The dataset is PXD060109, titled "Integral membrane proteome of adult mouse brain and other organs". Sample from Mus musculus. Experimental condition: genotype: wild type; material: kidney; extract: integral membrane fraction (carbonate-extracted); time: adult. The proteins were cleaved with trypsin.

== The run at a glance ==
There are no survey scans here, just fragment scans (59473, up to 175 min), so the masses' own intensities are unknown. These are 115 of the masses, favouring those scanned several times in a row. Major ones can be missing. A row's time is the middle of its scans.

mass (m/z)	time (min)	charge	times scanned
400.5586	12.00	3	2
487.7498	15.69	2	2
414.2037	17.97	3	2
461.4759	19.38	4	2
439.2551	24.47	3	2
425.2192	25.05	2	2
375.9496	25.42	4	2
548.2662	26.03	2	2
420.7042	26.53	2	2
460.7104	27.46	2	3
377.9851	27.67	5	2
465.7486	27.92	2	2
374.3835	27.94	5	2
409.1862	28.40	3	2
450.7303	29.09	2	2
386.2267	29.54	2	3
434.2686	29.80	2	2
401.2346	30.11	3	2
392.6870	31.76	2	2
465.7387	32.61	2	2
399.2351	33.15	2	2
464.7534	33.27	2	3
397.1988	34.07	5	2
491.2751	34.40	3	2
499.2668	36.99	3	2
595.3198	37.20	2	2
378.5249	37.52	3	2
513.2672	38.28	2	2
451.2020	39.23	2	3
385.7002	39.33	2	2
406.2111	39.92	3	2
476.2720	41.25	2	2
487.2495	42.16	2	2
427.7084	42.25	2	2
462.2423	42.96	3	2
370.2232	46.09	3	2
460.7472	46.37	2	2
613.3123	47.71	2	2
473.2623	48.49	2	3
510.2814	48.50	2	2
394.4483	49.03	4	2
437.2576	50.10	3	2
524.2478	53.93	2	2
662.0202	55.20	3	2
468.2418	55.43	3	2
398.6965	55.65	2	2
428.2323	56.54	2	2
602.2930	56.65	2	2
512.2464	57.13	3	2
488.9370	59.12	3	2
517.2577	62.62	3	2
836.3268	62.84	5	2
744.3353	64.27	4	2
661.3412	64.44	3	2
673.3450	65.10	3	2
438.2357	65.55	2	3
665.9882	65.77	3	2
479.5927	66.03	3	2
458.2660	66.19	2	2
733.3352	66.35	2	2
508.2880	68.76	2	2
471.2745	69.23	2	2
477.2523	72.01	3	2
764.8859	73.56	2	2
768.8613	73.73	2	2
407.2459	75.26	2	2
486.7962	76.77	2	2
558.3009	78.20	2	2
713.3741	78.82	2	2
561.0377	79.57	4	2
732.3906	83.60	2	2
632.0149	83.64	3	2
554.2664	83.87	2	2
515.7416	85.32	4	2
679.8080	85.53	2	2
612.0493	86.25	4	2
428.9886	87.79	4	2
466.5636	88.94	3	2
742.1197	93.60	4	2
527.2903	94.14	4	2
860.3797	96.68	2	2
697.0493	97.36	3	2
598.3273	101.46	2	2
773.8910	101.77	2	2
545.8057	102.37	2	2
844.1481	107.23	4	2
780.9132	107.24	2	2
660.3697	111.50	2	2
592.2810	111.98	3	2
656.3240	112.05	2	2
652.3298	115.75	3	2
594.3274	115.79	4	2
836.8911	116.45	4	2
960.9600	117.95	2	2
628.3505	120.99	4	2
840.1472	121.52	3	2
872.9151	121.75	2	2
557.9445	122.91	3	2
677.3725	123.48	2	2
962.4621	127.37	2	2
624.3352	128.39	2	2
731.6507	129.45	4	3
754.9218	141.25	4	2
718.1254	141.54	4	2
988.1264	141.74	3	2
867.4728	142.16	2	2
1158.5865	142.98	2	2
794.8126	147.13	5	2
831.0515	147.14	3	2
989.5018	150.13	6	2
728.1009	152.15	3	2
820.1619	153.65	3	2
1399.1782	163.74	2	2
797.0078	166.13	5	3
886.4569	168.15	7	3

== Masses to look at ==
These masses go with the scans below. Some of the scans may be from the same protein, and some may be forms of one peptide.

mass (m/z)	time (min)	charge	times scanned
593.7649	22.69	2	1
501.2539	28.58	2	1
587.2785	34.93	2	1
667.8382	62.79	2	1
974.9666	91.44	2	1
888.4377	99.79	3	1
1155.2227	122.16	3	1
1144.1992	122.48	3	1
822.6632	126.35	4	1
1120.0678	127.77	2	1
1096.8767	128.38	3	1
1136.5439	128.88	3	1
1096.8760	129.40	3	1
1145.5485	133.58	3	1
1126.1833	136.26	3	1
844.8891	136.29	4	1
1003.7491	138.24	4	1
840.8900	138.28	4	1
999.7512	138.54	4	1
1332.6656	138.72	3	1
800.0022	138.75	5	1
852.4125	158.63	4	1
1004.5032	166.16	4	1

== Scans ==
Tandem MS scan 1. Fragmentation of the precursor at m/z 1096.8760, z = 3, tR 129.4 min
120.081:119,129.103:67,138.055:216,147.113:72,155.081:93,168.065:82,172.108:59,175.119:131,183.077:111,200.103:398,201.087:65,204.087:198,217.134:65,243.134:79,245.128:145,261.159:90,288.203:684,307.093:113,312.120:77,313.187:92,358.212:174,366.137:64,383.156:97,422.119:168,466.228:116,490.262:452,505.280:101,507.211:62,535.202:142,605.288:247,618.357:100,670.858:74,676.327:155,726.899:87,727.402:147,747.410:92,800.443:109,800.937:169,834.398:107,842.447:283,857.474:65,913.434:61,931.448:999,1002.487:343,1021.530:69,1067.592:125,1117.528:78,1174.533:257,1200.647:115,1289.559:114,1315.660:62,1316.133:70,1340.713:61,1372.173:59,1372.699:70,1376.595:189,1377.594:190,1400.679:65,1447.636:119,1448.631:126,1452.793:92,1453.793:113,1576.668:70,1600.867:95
Sequence: AQLSQGTRPGVPFLFLEASDGDAPGTAN[Deamidated]SDLR
ID confidence: almost certain
Source protein: Cadherin-16 (Cdh16, O88338)
Peaks accounted for:
imm. F: 120.081
internal PG: 155.081
a2: 172.108
y1: 175.119
b2-NH3: 183.077
b2: 200.103
internal EA: 201.087
internal PF-CO: 217.134
internal LE: 243.134
internal PF: 245.128
internal FL: 261.159
y2: 288.203
b3: 313.187
internal PFL: 358.212
y9 2+: 466.228
y4: 490.262
internal PFLF: 505.280
y5: 605.288
y6: 676.327
b14 2+: 726.899
b14 2+ M+1: 727.402
internal PFLFLE: 747.410
b15 2+: 800.443
y8: 834.398
b8: 842.447
y9-H2O: 913.434
y9: 931.448
y10: 1002.487
y12: 1174.533
y13: 1289.559
y27-H2O 2+: 1372.173
y14: 1376.595
y14 M+1: 1377.594
y15: 1447.636
y15 M+1: 1448.631
b14: 1452.793
b14 M+1: 1453.793
y16: 1576.668

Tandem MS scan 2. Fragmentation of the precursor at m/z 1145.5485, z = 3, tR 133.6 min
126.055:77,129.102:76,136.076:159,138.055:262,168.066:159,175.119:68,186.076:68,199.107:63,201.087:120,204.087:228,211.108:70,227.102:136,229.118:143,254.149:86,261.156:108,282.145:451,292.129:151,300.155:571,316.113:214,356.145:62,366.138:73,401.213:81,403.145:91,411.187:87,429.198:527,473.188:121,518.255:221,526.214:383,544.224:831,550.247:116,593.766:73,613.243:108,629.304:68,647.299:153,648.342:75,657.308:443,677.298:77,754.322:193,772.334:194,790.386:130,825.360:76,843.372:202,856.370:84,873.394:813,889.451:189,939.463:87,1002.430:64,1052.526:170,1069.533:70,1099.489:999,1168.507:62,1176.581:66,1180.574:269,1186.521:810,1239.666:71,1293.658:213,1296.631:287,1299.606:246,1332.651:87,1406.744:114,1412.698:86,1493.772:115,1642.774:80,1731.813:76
Sequence: [Formyl]-LSAEDLDAPGSPNSHIVYQLLSPEPEEGAENK
ID confidence: highly likely
Source protein: Cadherin-16 (Cdh16, O88338)
Peaks accounted for:
y1-H2O: 129.102
imm. Y: 136.076
internal PE-CO: 199.107
internal AE: 201.087
b2-H2O: 211.108
internal PE: 227.102
b2: 229.118
y2: 261.156
b3-H2O: 282.145
internal YQ: 292.129
b3: 300.155
internal AED: 316.113
internal EPE: 356.145
internal SAED: 403.145
b4-H2O: 411.187
b4: 429.198
internal EDLD: 473.188
y5: 518.255
b5-H2O: 526.214
b5: 544.224
y10 2+: 550.247
y11 2+: 593.766
internal PEEGAE: 613.243
y6: 647.299
internal PNSHIV: 648.342
b6: 657.308
b7-H2O: 754.322
b7: 772.334
b8-H2O: 825.360
b8: 843.372
y8-NH3: 856.370
y8: 873.394
y9: 1002.430
y10: 1099.489
y11-H2O: 1168.507
y11: 1186.521
y24 2+: 1296.631
y12: 1299.606
y13: 1412.698
b17: 1731.813

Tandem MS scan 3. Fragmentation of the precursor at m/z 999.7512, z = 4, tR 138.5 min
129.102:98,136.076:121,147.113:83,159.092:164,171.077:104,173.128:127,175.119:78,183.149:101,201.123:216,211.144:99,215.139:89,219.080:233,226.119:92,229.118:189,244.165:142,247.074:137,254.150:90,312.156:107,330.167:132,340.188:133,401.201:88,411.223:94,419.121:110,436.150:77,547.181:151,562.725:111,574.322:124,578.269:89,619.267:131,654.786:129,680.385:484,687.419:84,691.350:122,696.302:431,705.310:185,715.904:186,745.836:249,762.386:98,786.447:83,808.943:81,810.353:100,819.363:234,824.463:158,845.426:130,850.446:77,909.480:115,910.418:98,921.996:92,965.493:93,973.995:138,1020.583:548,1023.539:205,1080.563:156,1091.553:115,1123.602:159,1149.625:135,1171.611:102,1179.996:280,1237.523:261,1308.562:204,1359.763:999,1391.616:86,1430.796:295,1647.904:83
Sequence: DMGDQPSGHQAIATVEISIVENSWAPLEPVHLAENLK
ID confidence: almost certain
Source protein: Cadherin-16 (Cdh16, O88338)
Peaks accounted for:
y1-H2O: 129.102
y1: 147.113
imm. W: 159.092
internal TV-CO: 173.128
internal PL-CO: 183.149
internal TV: 201.123
internal PL: 211.144
a2: 219.080
internal QP: 226.119
internal VE: 229.118
b2: 247.074
internal TVE-H2O: 312.156
internal TVE: 330.167
internal PLE: 340.188
internal ATVE: 401.201
internal APLE: 411.223
b4: 419.121
b5: 547.181
b11 2+: 562.725
y5: 574.322
internal PSGHQA: 578.269
b12 2+: 619.267
b13 2+: 654.786
y12 2+: 680.385
b14-H2O 2+: 696.302
b14 2+: 705.310
y13 2+: 715.904
b15-H2O 2+: 745.836
y14 2+: 808.943
b16-H2O 2+: 810.353
b16 2+: 819.363
y7: 824.463
y16 2+: 909.480
b18-H2O 2+: 910.418
y17-NH3 2+: 965.493
y17 2+: 973.995
y9: 1020.583
y18 2+: 1023.539
y20 2+: 1123.602
y10: 1149.625
b12: 1237.523
b13: 1308.562
y12: 1359.763
y13: 1430.796

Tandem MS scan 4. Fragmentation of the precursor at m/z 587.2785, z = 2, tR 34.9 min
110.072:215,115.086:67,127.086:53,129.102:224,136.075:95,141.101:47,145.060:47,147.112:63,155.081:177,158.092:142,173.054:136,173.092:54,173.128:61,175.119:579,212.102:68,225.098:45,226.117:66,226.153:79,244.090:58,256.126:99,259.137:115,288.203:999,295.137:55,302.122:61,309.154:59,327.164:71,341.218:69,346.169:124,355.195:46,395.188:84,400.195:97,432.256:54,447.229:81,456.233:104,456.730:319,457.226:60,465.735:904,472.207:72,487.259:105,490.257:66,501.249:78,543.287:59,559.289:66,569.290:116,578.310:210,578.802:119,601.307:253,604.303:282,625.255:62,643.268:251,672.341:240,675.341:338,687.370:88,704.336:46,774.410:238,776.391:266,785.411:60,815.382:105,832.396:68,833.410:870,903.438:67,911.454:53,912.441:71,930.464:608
Compared with scan 1, this peptide measures about 2115.06 Da lighter. Recurring here: scan 1's y1, y2 and y4.
Sequence: GDAPGTANSDLR
ID confidence: almost certain
Source protein: Cadherin-16 (Cdh16, O88338)
Peaks accounted for:
internal PG-CO: 127.086
a2: 145.060
internal PG: 155.081
y1-NH3: 158.092
b2: 173.054
internal TA: 173.092
y1: 175.119
internal APG: 226.117
b3: 244.090
internal PGT: 256.126
y2: 288.203
internal APGT: 327.164
y9-H2O 2+: 456.730
y9-NH3 2+: 457.226
y9 2+: 465.735
y4: 490.257
y10 2+: 501.249
y5: 604.303
y6: 675.341
y7: 776.391
y8: 833.410
y9: 930.464

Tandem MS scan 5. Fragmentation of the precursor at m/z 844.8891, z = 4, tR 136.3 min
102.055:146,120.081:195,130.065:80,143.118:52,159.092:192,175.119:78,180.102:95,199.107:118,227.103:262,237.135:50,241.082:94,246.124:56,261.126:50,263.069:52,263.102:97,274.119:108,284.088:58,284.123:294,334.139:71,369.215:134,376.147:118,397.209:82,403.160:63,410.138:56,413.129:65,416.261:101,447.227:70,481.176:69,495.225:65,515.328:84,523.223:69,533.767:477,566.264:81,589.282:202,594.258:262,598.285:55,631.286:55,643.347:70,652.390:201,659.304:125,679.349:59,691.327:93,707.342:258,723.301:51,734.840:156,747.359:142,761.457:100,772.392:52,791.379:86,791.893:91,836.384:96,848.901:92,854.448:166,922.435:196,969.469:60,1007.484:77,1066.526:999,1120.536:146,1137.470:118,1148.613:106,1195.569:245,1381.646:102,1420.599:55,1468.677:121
Sequence: LM[Oxidation]DFAIEEGDPEGIFDLSWEPDSDHVQLR
ID confidence: almost certain
Source protein: Cadherin-16 (Cdh16, O88338)
Peaks accounted for:
imm. E: 102.055
imm. F: 120.081
imm. W: 159.092
y1: 175.119
internal PE-CO: 199.107
internal PE: 227.103
internal HV: 237.135
internal SW-CO: 246.124
b2: 261.126
internal M[Oxidation]D: 263.069
internal DF: 263.102
internal SW: 274.119
internal PEG: 284.123
internal DFA: 334.139
b3: 376.147
internal PEGI: 397.209
internal SWE: 403.160
internal M[Oxidation]DF: 410.138
y3: 416.261
internal M[Oxidation]DFA: 481.176
a4: 495.225
y4: 515.328
b4: 523.223
y9 2+: 533.767
y14 3+: 566.264
y10-H2O 2+: 589.282
b5: 594.258
y10 2+: 598.285
b6-CH4SO: 643.347
y5: 652.390
internal PEGIFD: 659.304
a6: 679.349
y11 2+: 691.327
b6: 707.342
y12 2+: 734.840
y19 3+: 747.359
b7-CH4SO: 772.392
y13 2+: 791.379
b7: 836.384
y14 2+: 848.901
y7: 854.448
y15 2+: 922.435
y8: 969.469
y17 2+: 1007.484
y9: 1066.526
y19 2+: 1120.536
b10: 1137.470
y10: 1195.569
y11: 1381.646
b13: 1420.599
y12: 1468.677

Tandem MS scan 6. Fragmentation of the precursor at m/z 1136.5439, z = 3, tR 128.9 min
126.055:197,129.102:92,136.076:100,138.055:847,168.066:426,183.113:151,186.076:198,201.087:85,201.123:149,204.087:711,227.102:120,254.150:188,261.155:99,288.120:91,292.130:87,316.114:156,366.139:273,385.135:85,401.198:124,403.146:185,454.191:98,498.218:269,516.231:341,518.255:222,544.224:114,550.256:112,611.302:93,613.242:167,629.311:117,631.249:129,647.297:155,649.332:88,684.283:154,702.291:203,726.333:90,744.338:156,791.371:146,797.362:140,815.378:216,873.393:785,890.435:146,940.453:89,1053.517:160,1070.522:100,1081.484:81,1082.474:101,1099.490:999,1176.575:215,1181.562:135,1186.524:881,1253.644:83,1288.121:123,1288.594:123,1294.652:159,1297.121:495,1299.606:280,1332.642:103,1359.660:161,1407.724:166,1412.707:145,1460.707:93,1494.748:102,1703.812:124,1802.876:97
Relative to scan 2, the neutral mass is about 27.01 Da lighter. Shared peaks include that scan's y5, y6, y8, y10, y10 2+, y11, y12 and y13.
Sequence: LSAEDLDAPGSPN[Deamidated]SHIVYQLLSPEPEEGAENK
ID confidence: highly likely
Source protein: Cadherin-16 (Cdh16, O88338)
Peaks accounted for:
y1-H2O: 129.102
imm. Y: 136.076
b2-H2O: 183.113
internal AE: 201.087
b2: 201.123
internal PE: 227.102
b3-H2O: 254.150
y2: 261.155
internal SAE: 288.120
internal YQ: 292.130
internal AED: 316.114
b4: 401.198
internal SAED: 403.146
internal PGSPN[Deamidated]: 454.191
b5-H2O: 498.218
b5: 516.231
y5: 518.255
y10 2+: 550.256
b6-H2O: 611.302
internal PEEGAE: 613.242
b6: 629.311
y6: 647.297
internal PN[Deamidated]SHIV: 649.332
b7-H2O: 726.333
b7: 744.338
b8-H2O: 797.362
b8: 815.378
y8: 873.393
y19 2+: 1070.522
y10-H2O: 1081.484
y10-NH3: 1082.474
y10: 1099.490
y21 2+: 1176.575
y11: 1186.524
y24-H2O 2+: 1288.121
y24-NH3 2+: 1288.594
y24 2+: 1297.121
y12: 1299.606
y25 2+: 1332.642
y13: 1412.707
y15: 1703.812
y16: 1802.876

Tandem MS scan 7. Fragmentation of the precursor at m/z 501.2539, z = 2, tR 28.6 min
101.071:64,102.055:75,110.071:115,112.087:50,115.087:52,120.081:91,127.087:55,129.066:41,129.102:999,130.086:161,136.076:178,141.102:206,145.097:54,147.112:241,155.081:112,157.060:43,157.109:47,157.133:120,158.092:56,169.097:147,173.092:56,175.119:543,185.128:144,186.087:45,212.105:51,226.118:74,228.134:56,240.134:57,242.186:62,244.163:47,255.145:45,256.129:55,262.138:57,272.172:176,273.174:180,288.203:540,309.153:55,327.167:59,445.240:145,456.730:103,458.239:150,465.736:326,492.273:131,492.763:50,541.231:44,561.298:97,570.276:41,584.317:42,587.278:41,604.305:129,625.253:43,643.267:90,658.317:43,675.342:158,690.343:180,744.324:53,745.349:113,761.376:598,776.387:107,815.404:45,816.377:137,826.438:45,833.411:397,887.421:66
Relative to scan 4, the neutral mass is about 172.05 Da lighter. Recurring here: that scan's y1, y2, y5, y6, y7, y8 and y9 2+.
Sequence: APGTANSDLR
ID confidence: almost certain
Source protein: Cadherin-16 (Cdh16, O88338)
Peaks accounted for:
imm. R-NH3: 112.087
a2: 141.102
y1-H2O: 157.109
y1-NH3: 158.092
b2: 169.097
y1: 175.119
b3: 226.118
internal PGT: 256.129
y2: 288.203
b4-H2O: 309.153
b4: 327.167
y9-H2O 2+: 456.730
y9 2+: 465.736
y5-NH3: 587.278
y5: 604.305
y6-NH3: 658.317
y6: 675.342
y7: 776.387
y8-H2O: 815.404
y8-NH3: 816.377
y8: 833.411

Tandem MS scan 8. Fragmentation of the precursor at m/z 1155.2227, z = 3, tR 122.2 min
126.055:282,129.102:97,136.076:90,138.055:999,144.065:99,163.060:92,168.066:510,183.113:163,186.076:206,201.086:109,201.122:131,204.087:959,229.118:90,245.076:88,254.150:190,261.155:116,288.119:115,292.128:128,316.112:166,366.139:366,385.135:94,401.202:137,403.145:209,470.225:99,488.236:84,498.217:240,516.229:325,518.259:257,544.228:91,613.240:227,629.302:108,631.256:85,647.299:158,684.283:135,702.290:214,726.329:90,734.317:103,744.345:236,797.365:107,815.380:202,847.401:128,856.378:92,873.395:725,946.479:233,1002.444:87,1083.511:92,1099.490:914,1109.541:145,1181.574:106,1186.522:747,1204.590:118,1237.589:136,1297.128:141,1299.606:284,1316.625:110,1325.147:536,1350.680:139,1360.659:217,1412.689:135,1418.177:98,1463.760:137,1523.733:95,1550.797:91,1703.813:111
Relative to scan 2, this peptide measures about 29.02 Da heavier. Recurring here: scan 2's y5, y6, y8, y9, y10, y11, y12 and y13.
Sequence: LSAEDLDAPGSPNSH[Carbamidomethyl]IVYQLLSPEPEEGAENK
ID confidence: more likely than not
Source protein: Cadherin-16 (Cdh16, O88338), if the peptide is right
Peaks accounted for:
y1-H2O: 129.102
imm. Y: 136.076
b2-H2O: 183.113
internal AE: 201.086
b2: 201.122
internal DL: 229.118
internal ED: 245.076
b3-H2O: 254.150
y2: 261.155
internal SAE: 288.119
internal YQ: 292.128
internal AED: 316.112
b4: 401.202
internal SAED: 403.145
a5: 488.236
b5-H2O: 498.217
b5: 516.229
y5: 518.259
y6: 647.299
b7-H2O: 726.329
b7: 744.345
b8-H2O: 797.365
b8: 815.380
y8: 873.395
y9: 1002.444
y10: 1099.490
y11: 1186.522
y21 2+: 1204.590
y12: 1299.606
y24-NH3 2+: 1316.625
y24 2+: 1325.147
y25 2+: 1360.659
y13: 1412.689
y26 2+: 1418.177
y14-NH3: 1523.733
y15: 1703.813

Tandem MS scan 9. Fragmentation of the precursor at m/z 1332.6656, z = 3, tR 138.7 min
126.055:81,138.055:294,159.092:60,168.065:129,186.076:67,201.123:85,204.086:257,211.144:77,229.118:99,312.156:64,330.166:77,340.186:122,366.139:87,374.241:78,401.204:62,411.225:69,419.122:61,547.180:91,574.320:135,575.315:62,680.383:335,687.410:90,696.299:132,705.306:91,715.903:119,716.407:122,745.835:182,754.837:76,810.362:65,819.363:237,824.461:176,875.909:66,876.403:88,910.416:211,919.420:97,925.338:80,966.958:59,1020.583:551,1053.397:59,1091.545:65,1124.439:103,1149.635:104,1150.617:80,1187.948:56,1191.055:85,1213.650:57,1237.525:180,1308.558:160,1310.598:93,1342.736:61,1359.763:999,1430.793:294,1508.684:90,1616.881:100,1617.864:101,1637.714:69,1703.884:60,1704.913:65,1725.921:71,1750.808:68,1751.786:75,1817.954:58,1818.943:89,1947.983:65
Same neutral mass as scan 3, at another charge and at about the same time. Recurring here: that scan's y5, y7, y9, y10, y12, y12 2+, y13 and y13 2+.
Sequence: DMGDQPSGHQAIATVEISIVENSWAPLEPVHLAENLK
ID confidence: almost certain
Source protein: Cadherin-16 (Cdh16, O88338)
Peaks accounted for:
imm. W: 159.092
internal TV: 201.123
internal PL: 211.144
internal VE: 229.118
internal TVE-H2O: 312.156
internal TVE: 330.166
internal PLE: 340.186
y3: 374.241
internal ATVE: 401.204
internal APLE: 411.225
b4: 419.122
b5: 547.180
y5: 574.320
y10 2+: 575.315
y12 2+: 680.383
y6: 687.410
b14-H2O 2+: 696.299
b14 2+: 705.306
y13 2+: 715.903
y13 2+ M+1: 716.407
b15-H2O 2+: 745.835
b15 2+: 754.837
b16-H2O 2+: 810.362
b16 2+: 819.363
y7: 824.461
b17 2+: 875.909
b17 2+ M+1: 876.403
b18-H2O 2+: 910.416
b18 2+: 919.420
b9: 925.338
b19-H2O 2+: 966.958
y9: 1020.583
b10: 1053.397
b11: 1124.439
y10: 1149.635
b12: 1237.525
b13: 1308.558
b25-NH3 2+: 1310.598
y12-NH3: 1342.736
y12: 1359.763
y13: 1430.793
b15: 1508.684
y14: 1616.881
b16: 1637.714
y15: 1703.884
b17: 1750.808
y16: 1817.954
y16 M+1: 1818.943

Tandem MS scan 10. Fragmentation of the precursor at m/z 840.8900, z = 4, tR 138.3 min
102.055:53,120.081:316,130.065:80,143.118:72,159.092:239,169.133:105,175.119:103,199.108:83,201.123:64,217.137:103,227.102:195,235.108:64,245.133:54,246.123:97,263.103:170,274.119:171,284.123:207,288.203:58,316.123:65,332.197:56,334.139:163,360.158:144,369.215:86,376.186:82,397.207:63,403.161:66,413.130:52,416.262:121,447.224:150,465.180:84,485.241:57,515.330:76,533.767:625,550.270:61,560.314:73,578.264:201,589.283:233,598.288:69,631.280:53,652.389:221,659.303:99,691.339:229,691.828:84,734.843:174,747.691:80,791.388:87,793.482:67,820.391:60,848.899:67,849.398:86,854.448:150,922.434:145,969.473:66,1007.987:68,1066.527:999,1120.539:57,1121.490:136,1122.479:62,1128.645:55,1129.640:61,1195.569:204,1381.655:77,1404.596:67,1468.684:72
Against scan 5, this peptide measures about 16.00 Da lighter. The peaks in common include that scan's y10 2+, y11, y12, y12 2+, y13 2+, y14 2+, y15 2+ and y19 2+. Shifted by that mass: scan 5's b2 to 245.133, b3 to 360.158, b5 to 578.264, b7 to 820.391, b10 to 1121.490.
Sequence: LMDFAIEEGDPEGIFDLSWEPDSDHVQLR
ID confidence: almost certain
Source protein: Cadherin-16 (Cdh16, O88338)
Peaks accounted for:
imm. E: 102.055
imm. F: 120.081
imm. W: 159.092
y1: 175.119
internal PE-CO: 199.108
internal LS: 201.123
a2: 217.137
internal PE: 227.102
internal DF-CO: 235.108
b2: 245.133
internal SW-CO: 246.123
internal DF: 263.103
internal SW: 274.119
internal PEG: 284.123
y2: 288.203
internal FAI: 332.197
internal DFA: 334.139
b3: 360.158
internal IFD: 376.186
internal PEGI: 397.207
internal SWE: 403.161
y3: 416.262
internal DFAI: 447.224
internal MDFA: 465.180
y8 2+: 485.241
y4: 515.330
y9 2+: 533.767
a5: 550.270
b5: 578.264
y10-H2O 2+: 589.283
y10 2+: 598.288
y5: 652.389
internal PEGIFD: 659.303
y12 2+: 734.843
y13 2+: 791.388
b7: 820.391
y14 2+: 848.899
y14 2+ M+1: 849.398
y7: 854.448
y15 2+: 922.434
y8: 969.473
y9: 1066.527
y19 2+: 1120.539
b10: 1121.490
y10: 1195.569
y11: 1381.655
b13: 1404.596
y12: 1468.684

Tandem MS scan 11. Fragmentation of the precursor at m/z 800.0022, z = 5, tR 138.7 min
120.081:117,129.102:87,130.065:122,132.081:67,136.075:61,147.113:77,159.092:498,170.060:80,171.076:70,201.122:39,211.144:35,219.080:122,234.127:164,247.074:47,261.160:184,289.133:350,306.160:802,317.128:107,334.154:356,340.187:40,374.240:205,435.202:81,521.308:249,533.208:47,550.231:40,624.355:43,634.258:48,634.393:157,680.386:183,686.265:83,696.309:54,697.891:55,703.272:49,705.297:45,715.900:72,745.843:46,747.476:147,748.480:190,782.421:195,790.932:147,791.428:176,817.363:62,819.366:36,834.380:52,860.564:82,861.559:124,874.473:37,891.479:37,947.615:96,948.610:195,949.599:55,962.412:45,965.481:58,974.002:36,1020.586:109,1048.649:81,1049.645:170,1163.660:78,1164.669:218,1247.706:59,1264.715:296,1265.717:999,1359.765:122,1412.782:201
The same neutral mass as scan 9, at another charge and at about the same time. Recurring here: that scan's b16 2+, y3, y9, y12, y12 2+ and y13 2+.
Sequence: DMGDQPSGHQAIATVEISIVENSWAPLEPVHLAENLK
ID confidence: highly likely
Source protein: Cadherin-16 (Cdh16, O88338)
Peaks accounted for:
y1-H2O: 129.102
y1: 147.113
imm. W: 159.092
a2: 219.080
b2: 247.074
internal PLE: 340.187
y3: 374.240
y12 2+: 680.386
b14-H2O 2+: 696.309
y13 2+: 715.900
b15-H2O 2+: 745.843
b16 2+: 819.366
y17-NH3 2+: 965.481
y17 2+: 974.002
y9: 1020.586
y12: 1359.765
y13-H2O: 1412.782
Apparently also in the isolation window: WFTDTSIILFLNK (2+), giving b2 334.154, b3 435.202, y4 521.308, b4 550.231, y5 634.393, y6 747.476, y7 860.564, y10 1163.660, y11 1264.715

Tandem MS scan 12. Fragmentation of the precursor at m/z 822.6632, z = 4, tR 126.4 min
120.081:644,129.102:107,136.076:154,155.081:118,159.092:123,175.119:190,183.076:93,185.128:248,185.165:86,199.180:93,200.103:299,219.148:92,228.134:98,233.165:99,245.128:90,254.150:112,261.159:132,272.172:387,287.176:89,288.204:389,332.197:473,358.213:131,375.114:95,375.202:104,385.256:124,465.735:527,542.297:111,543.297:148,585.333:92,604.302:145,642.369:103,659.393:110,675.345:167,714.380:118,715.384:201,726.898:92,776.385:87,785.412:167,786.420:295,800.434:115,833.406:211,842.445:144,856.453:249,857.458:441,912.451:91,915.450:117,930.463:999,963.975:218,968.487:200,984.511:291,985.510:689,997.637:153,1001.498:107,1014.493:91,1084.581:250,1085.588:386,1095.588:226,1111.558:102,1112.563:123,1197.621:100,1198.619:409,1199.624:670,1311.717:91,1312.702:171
Against scan 1, the neutral mass is about 0.98 Da lighter. The peaks in common include scan 1's b2, b8, b14 2+, b15 2+, y1 and y2. Shifted by that mass, divided by the ion's charge: scan 1's y5 to 604.302, y6 to 675.345, y8 to 833.406, y9 to 930.463, y9 2+ to 465.735.
Sequence: AQLSQGTRPGVPFLFLEASDGDAPGTANSDLR
ID confidence: highly likely
Source protein: Cadherin-16 (Cdh16, O88338)
Peaks accounted for:
imm. F: 120.081
y1: 175.119
b2-NH3: 183.076
b2: 200.103
internal PGV: 254.150
y2: 288.204
internal PFL: 358.213
internal SDGD: 375.114
y9 2+: 465.735
y5: 604.302
y6: 675.345
b14 2+: 726.898
y7: 776.385
b15 2+: 800.434
y8: 833.406
b8: 842.445
y9-H2O: 912.451
y9: 930.463
y10: 1001.498
b11: 1095.588
Apparently also in the isolation window: LAFLNVQAAEEALPR (2+), giving b2 185.128, y2 272.172, b3 332.197, y3 385.256, y5 585.333, y6 714.380, y7 785.412, y8 856.453, y9 984.511, y11 1197.621

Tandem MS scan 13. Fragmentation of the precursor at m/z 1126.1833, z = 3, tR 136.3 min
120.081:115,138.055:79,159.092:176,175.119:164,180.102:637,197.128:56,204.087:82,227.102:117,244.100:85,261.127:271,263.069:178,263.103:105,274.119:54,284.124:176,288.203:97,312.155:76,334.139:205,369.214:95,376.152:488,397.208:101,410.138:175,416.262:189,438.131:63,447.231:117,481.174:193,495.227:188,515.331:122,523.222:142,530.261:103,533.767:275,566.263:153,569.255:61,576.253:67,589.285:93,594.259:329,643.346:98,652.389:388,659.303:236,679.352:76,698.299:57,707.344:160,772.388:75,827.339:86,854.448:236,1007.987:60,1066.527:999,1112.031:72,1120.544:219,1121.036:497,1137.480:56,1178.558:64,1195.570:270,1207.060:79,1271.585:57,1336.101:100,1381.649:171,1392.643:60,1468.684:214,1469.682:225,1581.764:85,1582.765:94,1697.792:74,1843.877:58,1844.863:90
The same neutral mass as scan 5, in a different charge state and at about the same time. The peaks in common include scan 5's y5, y7, y9, y9 2+, y10, y11, y12 and y19 2+.
Sequence: LM[Oxidation]DFAIEEGDPEGIFDLSWEPDSDHVQLR
ID confidence: almost certain
Source protein: Cadherin-16 (Cdh16, O88338)
Peaks accounted for:
imm. F: 120.081
imm. W: 159.092
y1: 175.119
b2-CH4SO: 197.128
internal PE: 227.102
b2: 261.127
internal M[Oxidation]D: 263.069
internal DF: 263.103
internal SW: 274.119
internal PEG: 284.124
y2: 288.203
b3-CH4SO: 312.155
internal DFA: 334.139
b3: 376.152
internal PEGI: 397.208
internal M[Oxidation]DF: 410.138
y3: 416.262
internal M[Oxidation]DFA: 481.174
a4: 495.227
y4: 515.331
b4: 523.222
b5-CH4SO: 530.261
y9 2+: 533.767
a5: 566.263
b5-H2O: 576.253
y10-H2O 2+: 589.285
b5: 594.259
b6-CH4SO: 643.346
y5: 652.389
internal PEGIFD: 659.303
a6: 679.352
b6: 707.344
b7-CH4SO: 772.388
y7: 854.448
y9: 1066.527
y19-NH3 2+: 1112.031
y19 2+: 1120.544
y19 2+ M+1: 1121.036
b10: 1137.480
y10: 1195.570
y11: 1381.649
y12: 1468.684
b14-CH4SO: 1469.682
y13: 1581.764
y13 M+1: 1582.765
y15: 1843.877
b17-CH4SO: 1844.863

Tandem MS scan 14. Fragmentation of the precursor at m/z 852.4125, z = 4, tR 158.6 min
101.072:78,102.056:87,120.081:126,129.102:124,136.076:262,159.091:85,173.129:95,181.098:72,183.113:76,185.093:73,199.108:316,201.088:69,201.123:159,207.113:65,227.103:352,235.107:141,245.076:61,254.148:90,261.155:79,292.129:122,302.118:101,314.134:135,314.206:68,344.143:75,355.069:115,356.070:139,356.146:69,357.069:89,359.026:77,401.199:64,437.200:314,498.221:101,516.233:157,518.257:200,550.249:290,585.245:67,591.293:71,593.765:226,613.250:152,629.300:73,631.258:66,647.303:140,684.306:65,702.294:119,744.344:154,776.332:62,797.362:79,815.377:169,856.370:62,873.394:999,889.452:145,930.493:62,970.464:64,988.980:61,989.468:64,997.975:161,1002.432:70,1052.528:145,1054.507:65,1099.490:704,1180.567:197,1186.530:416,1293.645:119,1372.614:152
Compared with scan 6, this peptide measures about 0.99 Da lighter. Shared peaks include that scan's b8, y2, y5, y6, y8, y10, y10 2+ and y11.
Sequence: LSAEDLDAPGSPNSHIVYQLLSPEPEEGAENK
ID confidence: highly likely
Source protein: Cadherin-16 (Cdh16, O88338)
Peaks accounted for:
imm. Q: 101.072
imm. E: 102.056
y1-H2O: 129.102
imm. Y: 136.076
a2: 173.129
b2-H2O: 183.113
internal SP: 185.093
internal PE-CO: 199.108
internal AE: 201.088
b2: 201.123
internal PE: 227.103
internal ED: 245.076
b3-H2O: 254.148
y2: 261.155
internal YQ: 292.129
internal SPE: 314.134
internal LLS: 314.206
internal DLD: 344.143
internal EPE: 356.146
b4: 401.199
y8 2+: 437.200
b5-H2O: 498.221
b5: 516.233
y5: 518.257
y10 2+: 550.249
y11-NH3 2+: 585.245
y11 2+: 593.765
internal PEEGAE: 613.250
y6: 647.303
b7: 744.344
b8-H2O: 797.362
b8: 815.377
y8-NH3: 856.370
y8: 873.394
b19-H2O 2+: 988.980
b19-NH3 2+: 989.468
b19 2+: 997.975
y9: 1002.432
b20 2+: 1054.507
y10: 1099.490
y11: 1186.530

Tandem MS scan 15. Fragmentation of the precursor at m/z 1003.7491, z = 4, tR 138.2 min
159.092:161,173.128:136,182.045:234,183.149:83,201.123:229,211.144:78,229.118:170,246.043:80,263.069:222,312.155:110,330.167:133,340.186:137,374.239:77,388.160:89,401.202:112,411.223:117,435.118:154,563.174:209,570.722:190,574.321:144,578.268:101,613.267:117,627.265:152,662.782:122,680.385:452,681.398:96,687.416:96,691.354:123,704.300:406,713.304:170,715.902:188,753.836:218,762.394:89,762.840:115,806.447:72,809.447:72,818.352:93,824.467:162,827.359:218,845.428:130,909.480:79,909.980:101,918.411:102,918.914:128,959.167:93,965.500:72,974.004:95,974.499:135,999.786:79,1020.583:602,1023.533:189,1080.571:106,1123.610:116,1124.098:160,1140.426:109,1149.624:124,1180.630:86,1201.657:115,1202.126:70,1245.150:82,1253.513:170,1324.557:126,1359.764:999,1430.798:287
Against scan 3, the neutral mass is about 15.99 Da heavier. Shared peaks include scan 3's y10, y12, y12 2+, y13, y13 2+, y16 2+, y17 2+ and y18 2+. Shifted by that mass, divided by the ion's charge: that scan's b2 to 263.069, b4 to 435.118, b5 to 563.174, b11 2+ to 570.722, b12 to 1253.513.
Sequence: DM[Oxidation]GDQPSGHQAIATVEISIVENSWAPLEPVHLAENLK
ID confidence: almost certain
Source protein: Cadherin-16 (Cdh16, O88338)
Peaks accounted for:
imm. W: 159.092
internal TV-CO: 173.128
internal PL-CO: 183.149
internal TV: 201.123
internal PL: 211.144
internal VE: 229.118
b2: 263.069
internal TVE-H2O: 312.155
internal TVE: 330.167
internal PLE: 340.186
y3: 374.239
internal NSW: 388.160
internal ATVE: 401.202
internal APLE: 411.223
b4: 435.118
b5: 563.174
b11 2+: 570.722
y5: 574.321
internal PSGHQA: 578.268
b12 2+: 627.265
b13 2+: 662.782
y12 2+: 680.385
b14-H2O 2+: 704.300
b14 2+: 713.304
y13 2+: 715.902
b15-H2O 2+: 753.836
b15 2+: 762.840
y7-H2O: 806.447
b16-H2O 2+: 818.352
y7: 824.467
b16 2+: 827.359
y16 2+: 909.480
y16 2+ M+1: 909.980
b18-H2O 2+: 918.411
b18-NH3 2+: 918.914
y17 2+: 974.004
y17 2+ M+1: 974.499
y9: 1020.583
y18 2+: 1023.533
b11: 1140.426
y10: 1149.624
b12: 1253.513
b13: 1324.557
y12: 1359.764
y13: 1430.798

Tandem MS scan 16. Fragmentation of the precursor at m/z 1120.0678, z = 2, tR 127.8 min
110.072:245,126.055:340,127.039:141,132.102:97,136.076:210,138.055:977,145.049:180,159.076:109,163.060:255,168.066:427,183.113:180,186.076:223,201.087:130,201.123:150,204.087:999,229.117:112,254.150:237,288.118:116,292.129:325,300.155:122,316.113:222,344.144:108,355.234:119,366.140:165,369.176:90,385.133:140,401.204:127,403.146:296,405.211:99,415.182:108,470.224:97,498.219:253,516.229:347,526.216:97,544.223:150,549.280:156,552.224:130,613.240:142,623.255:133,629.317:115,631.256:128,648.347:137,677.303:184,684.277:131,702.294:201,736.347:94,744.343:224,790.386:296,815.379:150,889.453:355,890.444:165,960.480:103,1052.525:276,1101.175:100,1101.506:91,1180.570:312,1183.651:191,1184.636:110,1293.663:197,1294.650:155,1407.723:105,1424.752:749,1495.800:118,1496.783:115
Compared with scan 14, the neutral mass is about 1167.50 Da lighter. Recurring here: that scan's b2, b4, b5, b7 and b8.
Sequence: LSAEDLDAPGSPNSHIVYQLL
ID confidence: highly likely
Source protein: Cadherin-16 (Cdh16, O88338)
Peaks accounted for:
imm. H: 110.072
y1: 132.102
imm. Y: 136.076
b2-H2O: 183.113
b2: 201.123
b3-H2O: 254.150
internal SAE: 288.118
internal LDA: 300.155
internal AED: 316.113
internal DLD: 344.144
y3-H2O: 355.234
b4: 401.204
internal SAED: 403.146
internal YQL: 405.211
internal DLDA: 415.182
b5-H2O: 498.219
b5: 516.229
internal PNSHI: 549.280
b6: 629.317
internal PNSHIV: 648.347
b7: 744.343
b8: 815.379
y10: 1183.651
y13-NH3: 1407.723
y13: 1424.752
y14: 1495.800

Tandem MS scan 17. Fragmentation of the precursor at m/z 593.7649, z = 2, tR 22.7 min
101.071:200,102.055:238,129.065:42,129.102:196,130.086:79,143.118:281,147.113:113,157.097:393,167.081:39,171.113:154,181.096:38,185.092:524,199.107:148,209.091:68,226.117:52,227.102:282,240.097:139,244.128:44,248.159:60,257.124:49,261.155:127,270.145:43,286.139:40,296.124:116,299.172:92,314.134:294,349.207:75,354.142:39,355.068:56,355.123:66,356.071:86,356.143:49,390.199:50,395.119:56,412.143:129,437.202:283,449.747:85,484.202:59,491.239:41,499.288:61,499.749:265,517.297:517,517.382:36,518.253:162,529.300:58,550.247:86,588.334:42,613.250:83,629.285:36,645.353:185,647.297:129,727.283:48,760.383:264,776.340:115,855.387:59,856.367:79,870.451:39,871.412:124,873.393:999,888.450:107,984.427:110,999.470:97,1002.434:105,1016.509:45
Relative to scan 14, this peptide measures about 2220.11 Da lighter. Recurring here: that scan's y2, y5, y6, y8, y8 2+, y9 and y10 2+.
Sequence: SPEPEEGAENK
ID confidence: almost certain
Source protein: Cadherin-16 (Cdh16, O88338)
Peaks accounted for:
internal GA-CO: 101.071
imm. E: 102.055
internal GA: 129.065
y1-H2O: 129.102
y1-NH3: 130.086
y1: 147.113
a2: 157.097
b2-H2O: 167.081
b2: 185.092
internal PE-CO: 199.107
internal PE-H2O: 209.091
internal PE: 227.102
y2-NH3: 244.128
y2: 261.155
a3: 286.139
b3-H2O: 296.124
b3: 314.134
internal EPE: 356.143
y3: 390.199
y8 2+: 437.202
internal PEEGA: 484.202
y5: 518.253
y10 2+: 550.247
internal PEEGAE: 613.250
y6-H2O: 629.285
y6: 647.297
y7: 776.340
y8-H2O: 855.387
y8-NH3: 856.367
y8: 873.393
y9-H2O: 984.427
y9: 1002.434

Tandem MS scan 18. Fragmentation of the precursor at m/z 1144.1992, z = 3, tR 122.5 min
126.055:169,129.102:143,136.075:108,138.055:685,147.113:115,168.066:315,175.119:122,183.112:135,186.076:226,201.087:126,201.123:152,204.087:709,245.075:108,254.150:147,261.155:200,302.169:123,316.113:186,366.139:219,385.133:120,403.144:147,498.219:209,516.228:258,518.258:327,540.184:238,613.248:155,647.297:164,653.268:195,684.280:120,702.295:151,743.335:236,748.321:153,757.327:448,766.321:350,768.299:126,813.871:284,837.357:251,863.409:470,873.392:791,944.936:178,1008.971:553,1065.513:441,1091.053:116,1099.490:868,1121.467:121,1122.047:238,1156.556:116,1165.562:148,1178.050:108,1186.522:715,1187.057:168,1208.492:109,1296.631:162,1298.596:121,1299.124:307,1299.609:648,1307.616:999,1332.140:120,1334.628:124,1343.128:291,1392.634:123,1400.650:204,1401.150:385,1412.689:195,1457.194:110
Sequence: LSAEDLDAPGSPNSHIVYQLLSPEPEEGAENK + an aluminium ion in place of three protons (+23.958 Da) (site open)
ID confidence: about even
Source protein: Cadherin-16 (Cdh16, O88338), if the peptide is right
Peaks accounted for:
y1-H2O: 129.102
imm. Y: 136.075
y1: 147.113
b2-H2O: 183.112
b2: 201.123
b3-H2O: 254.150
y2: 261.155
internal EEG: 316.113
y5: 518.258
b5: 540.184
internal PEEGAE: 613.248
y6: 647.297
b6: 653.268
b7: 768.299
y8: 873.392
y10: 1099.490
y11: 1186.522
y24 2+: 1296.631
y12: 1299.609
y25 2+: 1332.140
b26 2+: 1392.634
y13: 1412.689

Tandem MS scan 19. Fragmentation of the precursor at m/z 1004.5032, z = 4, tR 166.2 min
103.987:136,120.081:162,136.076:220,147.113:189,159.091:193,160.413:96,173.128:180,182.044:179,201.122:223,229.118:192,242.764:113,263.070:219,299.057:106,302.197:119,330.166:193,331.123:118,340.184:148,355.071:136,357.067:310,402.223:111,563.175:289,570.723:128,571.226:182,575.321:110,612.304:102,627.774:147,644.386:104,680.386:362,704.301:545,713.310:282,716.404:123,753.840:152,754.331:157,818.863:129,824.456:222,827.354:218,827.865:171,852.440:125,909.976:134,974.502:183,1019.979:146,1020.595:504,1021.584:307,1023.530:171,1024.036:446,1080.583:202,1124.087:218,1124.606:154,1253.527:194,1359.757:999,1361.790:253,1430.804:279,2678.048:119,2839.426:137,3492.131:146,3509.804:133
Sequence: DM[Oxidation]GDQPSGHQAIATVEISIVEN[Deamidated]SWAPLEPVHLAENLK isolated at M+2
ID confidence: highly likely
Source protein: Cadherin-16 (Cdh16, O88338)
Peaks accounted for:
y1: 147.113
imm. W: 159.091
internal TV-CO: 173.128
internal TV: 201.122
internal VE: 229.118
b2: 263.070
internal TVE: 330.166
b5: 563.175
b11 2+: 570.723
b11 2+ M+1: 571.226
y10 2+: 575.321
y12 2+: 680.386
b14-H2O 2+: 704.301
b14 2+: 713.310
b15-H2O 2+: 753.840
b15-NH3 2+: 754.331
b16-NH3 2+: 818.863
y7: 824.456
b16 2+: 827.354
y16 2+: 909.976
y17 2+: 974.502
y9: 1020.595
y18 2+: 1024.036
y19 2+: 1080.583
y20 2+: 1124.087
b12: 1253.527
y12: 1359.757
y13: 1430.804

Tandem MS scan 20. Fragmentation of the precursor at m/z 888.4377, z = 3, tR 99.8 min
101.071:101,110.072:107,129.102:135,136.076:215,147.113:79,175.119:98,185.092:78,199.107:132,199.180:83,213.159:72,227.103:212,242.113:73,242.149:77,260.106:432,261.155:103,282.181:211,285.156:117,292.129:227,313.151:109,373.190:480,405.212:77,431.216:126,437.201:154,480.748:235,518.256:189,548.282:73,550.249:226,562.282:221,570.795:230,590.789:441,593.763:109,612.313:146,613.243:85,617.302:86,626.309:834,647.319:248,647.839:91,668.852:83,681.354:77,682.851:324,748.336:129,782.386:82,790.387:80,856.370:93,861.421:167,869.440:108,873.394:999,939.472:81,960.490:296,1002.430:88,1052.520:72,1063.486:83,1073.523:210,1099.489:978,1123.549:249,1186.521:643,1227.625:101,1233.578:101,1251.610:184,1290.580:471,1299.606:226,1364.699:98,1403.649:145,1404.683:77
Against scan 14, the neutral mass is about 743.33 Da lighter. Recurring here: scan 14's y5, y8, y8 2+, y9, y10, y10 2+, y11 and y11 2+. Shifted by that mass, divided by the ion's charge: scan 14's b19 2+ to 626.309 (b12 2+ here), b20 2+ to 682.851 (b13 2+ here).
Sequence: APGSPNSHIVYQLLSPEPEEGAENK
ID confidence: almost certain
Source protein: Cadherin-16 (Cdh16, O88338)
Peaks accounted for:
imm. Q: 101.071
imm. H: 110.072
y1-H2O: 129.102
imm. Y: 136.076
y1: 147.113
internal SP: 185.092
internal PE-CO: 199.107
internal IV: 213.159
internal PE: 227.103
internal PGS: 242.113
internal QL: 242.149
y2: 261.155
a4: 285.156
internal YQ: 292.129
b4: 313.151
internal YQL: 405.212
b9 2+: 431.216
y8 2+: 437.201
b10 2+: 480.748
y5: 518.256
y10 2+: 550.249
b11 2+: 562.282
y11 2+: 593.763
internal PEEGAE: 613.243
b12-H2O 2+: 617.302
b12 2+: 626.309
b13 2+: 682.851
b8: 748.336
y8-NH3: 856.370
b9: 861.421
y8: 873.394
b10: 960.490
y9: 1002.430
b20 2+: 1073.523
y10: 1099.489
b11: 1123.549
y11: 1186.521
b12: 1251.610
y12: 1299.606
b13: 1364.699

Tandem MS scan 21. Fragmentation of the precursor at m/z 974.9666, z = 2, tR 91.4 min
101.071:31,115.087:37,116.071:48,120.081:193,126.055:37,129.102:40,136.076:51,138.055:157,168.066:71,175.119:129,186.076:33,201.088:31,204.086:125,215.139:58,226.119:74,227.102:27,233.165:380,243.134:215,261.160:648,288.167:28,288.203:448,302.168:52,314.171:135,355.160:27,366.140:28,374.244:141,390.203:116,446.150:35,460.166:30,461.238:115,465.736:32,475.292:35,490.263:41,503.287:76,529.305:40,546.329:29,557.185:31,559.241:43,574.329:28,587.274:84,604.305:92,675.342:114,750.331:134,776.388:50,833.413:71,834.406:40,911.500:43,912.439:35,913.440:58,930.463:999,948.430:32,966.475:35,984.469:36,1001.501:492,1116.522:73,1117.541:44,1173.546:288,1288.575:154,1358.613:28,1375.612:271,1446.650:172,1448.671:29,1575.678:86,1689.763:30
Relative to scan 4, the neutral mass is about 775.38 Da heavier. Recurring here: that scan's y1, y2, y4, y5, y6, y9 and y9 2+. Moved by the same mass: scan 4's b2 to 948.430 (b9 here).
Sequence: LFLEASDGDAPGTANSDLR
ID confidence: almost certain
Source protein: Cadherin-16 (Cdh16, O88338)
Peaks accounted for:
imm. F: 120.081
y1: 175.119
internal EA: 201.088
internal LE-CO: 215.139
internal APG: 226.119
a2: 233.165
internal LE: 243.134
b2: 261.160
y2: 288.203
internal LEA: 314.171
b3: 374.244
internal FLE: 390.203
internal FLEA: 461.238
y9 2+: 465.736
a4: 475.292
y4: 490.263
b4: 503.287
a5: 546.329
b5: 574.329
y12 2+: 587.274
y5: 604.305
y6: 675.342
b7: 776.388
y9-NH3: 913.440
y9: 930.463
b9: 948.430
y10-NH3: 984.469
y10: 1001.501
b11: 1116.522
b12: 1173.546
y13: 1288.575
y14: 1375.612
y15: 1446.650
y16: 1575.678

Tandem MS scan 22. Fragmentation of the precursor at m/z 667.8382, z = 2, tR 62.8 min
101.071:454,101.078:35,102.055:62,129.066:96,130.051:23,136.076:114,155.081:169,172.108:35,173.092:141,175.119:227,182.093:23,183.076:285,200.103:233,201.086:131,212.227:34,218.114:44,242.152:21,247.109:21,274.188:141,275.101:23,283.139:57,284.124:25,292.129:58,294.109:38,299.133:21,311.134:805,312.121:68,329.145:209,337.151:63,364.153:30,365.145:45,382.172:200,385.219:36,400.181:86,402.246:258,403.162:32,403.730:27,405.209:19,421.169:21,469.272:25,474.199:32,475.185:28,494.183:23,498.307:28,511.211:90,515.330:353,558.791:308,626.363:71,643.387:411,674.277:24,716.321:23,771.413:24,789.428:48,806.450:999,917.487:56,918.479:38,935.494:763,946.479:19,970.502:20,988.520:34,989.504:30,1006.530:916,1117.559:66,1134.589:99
Sequence: EAQAEYQLQVR
ID confidence: almost certain
Source protein: Cadherin-16 (Cdh16, O88338)
Peaks accounted for:
imm. Q: 101.071
a1: 102.055
imm. Y: 136.076
internal AQ-CO: 172.108
a2: 173.092
y1: 175.119
b2-H2O: 183.076
internal AQ: 200.103
b2: 201.086
internal QL: 242.152
y2: 274.188
internal YQ: 292.129
b3-H2O: 311.134
b3-NH3: 312.121
b3: 329.145
b4-H2O: 382.172
y3-NH3: 385.219
b4: 400.181
y3: 402.246
internal EYQ-H2O: 403.162
y6 2+: 403.730
internal EYQ: 421.169
y4-NH3: 498.307
b5-H2O: 511.211
y4: 515.330
y9-H2O 2+: 558.791
y5-NH3: 626.363
y5: 643.387
b6-H2O: 674.277
y6-NH3: 789.428
y6: 806.450
y7-H2O: 917.487
y7: 935.494
y8-H2O: 988.520
y8-NH3: 989.504
y8: 1006.530
y9-NH3: 1117.559
y9: 1134.589

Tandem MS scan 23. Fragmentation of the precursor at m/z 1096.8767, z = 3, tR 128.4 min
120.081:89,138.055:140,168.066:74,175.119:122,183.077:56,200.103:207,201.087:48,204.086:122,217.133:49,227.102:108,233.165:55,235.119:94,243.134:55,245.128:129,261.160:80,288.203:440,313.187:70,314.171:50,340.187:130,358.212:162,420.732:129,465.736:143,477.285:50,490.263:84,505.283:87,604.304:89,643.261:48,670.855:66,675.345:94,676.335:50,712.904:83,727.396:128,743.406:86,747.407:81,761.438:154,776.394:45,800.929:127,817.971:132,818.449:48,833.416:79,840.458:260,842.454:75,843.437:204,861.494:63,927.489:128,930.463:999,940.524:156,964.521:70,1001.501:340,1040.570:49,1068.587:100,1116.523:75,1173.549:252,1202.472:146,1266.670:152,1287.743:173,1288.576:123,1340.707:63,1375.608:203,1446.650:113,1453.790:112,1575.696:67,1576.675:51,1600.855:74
The same precursor as scan 1. A modification may sit on another residue here, which would move the fragments between the two sites. Shared peaks include that scan's b2, b3, y1, y2 and y4.
Sequence: AQLSQ[Deamidated]GTRPGVPFLFLEASDGDAPGTANSDLR
ID confidence: more likely than not
Runners-up: AQ[Deamidated]LSQGTRPGVPFLFLEASDGDAPGTANSDLR - less likely
Too few site-determining ions to place the modification firmly.
Source protein: Cadherin-16 (Cdh16, O88338)
Peaks accounted for under the best match:
imm. F: 120.081
y1: 175.119
b2-NH3: 183.077
b2: 200.103
internal EA: 201.087
internal PF-CO: 217.133
internal FL-CO: 233.165
internal LE: 243.134
internal PF: 245.128
internal FL: 261.160
y2: 288.203
b3: 313.187
internal LEA: 314.171
internal PFL: 358.212
y9 2+: 465.736
y4: 490.263
internal PFLF: 505.283
y5: 604.304
b13 2+: 670.855
y6: 675.345
b14 2+: 727.396
internal PFLFLE: 747.407
y7: 776.394
b15 2+: 800.929
y8: 833.416
b8: 843.437
y9: 930.463
y10: 1001.501
y11: 1116.523
y12: 1173.549
y13: 1288.576
b13: 1340.707
y14: 1375.608
y15: 1446.650
b14: 1453.790
y16: 1575.696
b15: 1600.855

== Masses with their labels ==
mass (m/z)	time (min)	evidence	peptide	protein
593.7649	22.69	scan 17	SPEPEEGAENK	Cdh16
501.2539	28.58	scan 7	APGTANSDLR	Cdh16
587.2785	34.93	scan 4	GDAPGTANSDLR	Cdh16
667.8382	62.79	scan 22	EAQAEYQLQVR	Cdh16
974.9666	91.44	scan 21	LFLEASDGDAPGTANSDLR	Cdh16
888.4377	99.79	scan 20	APGSPNSHIVYQLLSPEPEEGAENK	Cdh16
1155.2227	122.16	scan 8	LSAEDLDAPGSPNSH[Carbamidomethyl]IVYQLLSPEPEEGAENK (uncertain)	Cdh16, if the peptide is right
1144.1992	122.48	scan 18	LSAEDLDAPGSPNSHIVYQLLSPEPEEGAENK with an aluminium ion in place of three protons (+23.958 Da) (unlocalised) (only a guess)	Cdh16, if the peptide is right
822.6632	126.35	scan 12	AQLSQGTRPGVPFLFLEASDGDAPGTANSDLR	Cdh16
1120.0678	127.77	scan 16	LSAEDLDAPGSPNSHIVYQLL	Cdh16
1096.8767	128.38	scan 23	AQLSQ[Deamidated]GTRPGVPFLFLEASDGDAPGTANSDLR (site uncertain)	Cdh16
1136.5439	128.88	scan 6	LSAEDLDAPGSPN[Deamidated]SHIVYQLLSPEPEEGAENK	Cdh16
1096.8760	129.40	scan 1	AQLSQGTRPGVPFLFLEASDGDAPGTAN[Deamidated]SDLR	Cdh16
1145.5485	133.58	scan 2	[Formyl]-LSAEDLDAPGSPNSHIVYQLLSPEPEEGAENK	Cdh16
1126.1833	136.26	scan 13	LM[Oxidation]DFAIEEGDPEGIFDLSWEPDSDHVQLR	Cdh16
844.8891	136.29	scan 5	LM[Oxidation]DFAIEEGDPEGIFDLSWEPDSDHVQLR	Cdh16
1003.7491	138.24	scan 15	DM[Oxidation]GDQPSGHQAIATVEISIVENSWAPLEPVHLAENLK	Cdh16
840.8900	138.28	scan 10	LMDFAIEEGDPEGIFDLSWEPDSDHVQLR	Cdh16
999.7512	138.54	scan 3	DMGDQPSGHQAIATVEISIVENSWAPLEPVHLAENLK	Cdh16
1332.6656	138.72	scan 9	DMGDQPSGHQAIATVEISIVENSWAPLEPVHLAENLK	Cdh16
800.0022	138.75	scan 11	DMGDQPSGHQAIATVEISIVENSWAPLEPVHLAENLK	Cdh16
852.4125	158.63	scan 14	LSAEDLDAPGSPNSHIVYQLLSPEPEEGAENK	Cdh16
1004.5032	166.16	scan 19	DM[Oxidation]GDQPSGHQAIATVEISIVEN[Deamidated]SWAPLEPVHLAENLK isolated at M+2	Cdh16

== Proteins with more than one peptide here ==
- Scans 1, 2, 3, 4, 5, 6, 7, 9, 10, 11, 12, 13, 14, 15, 16, 17, 19, 20, 21, 22 and 23: 11 peptides of Cadherin-16 (Cdh16, O88338). These scans cover residues 135-166, 217-253, 299-309, 360-391 and 487-515 of its 830 residues. Scans 8 and 18 may belong here too.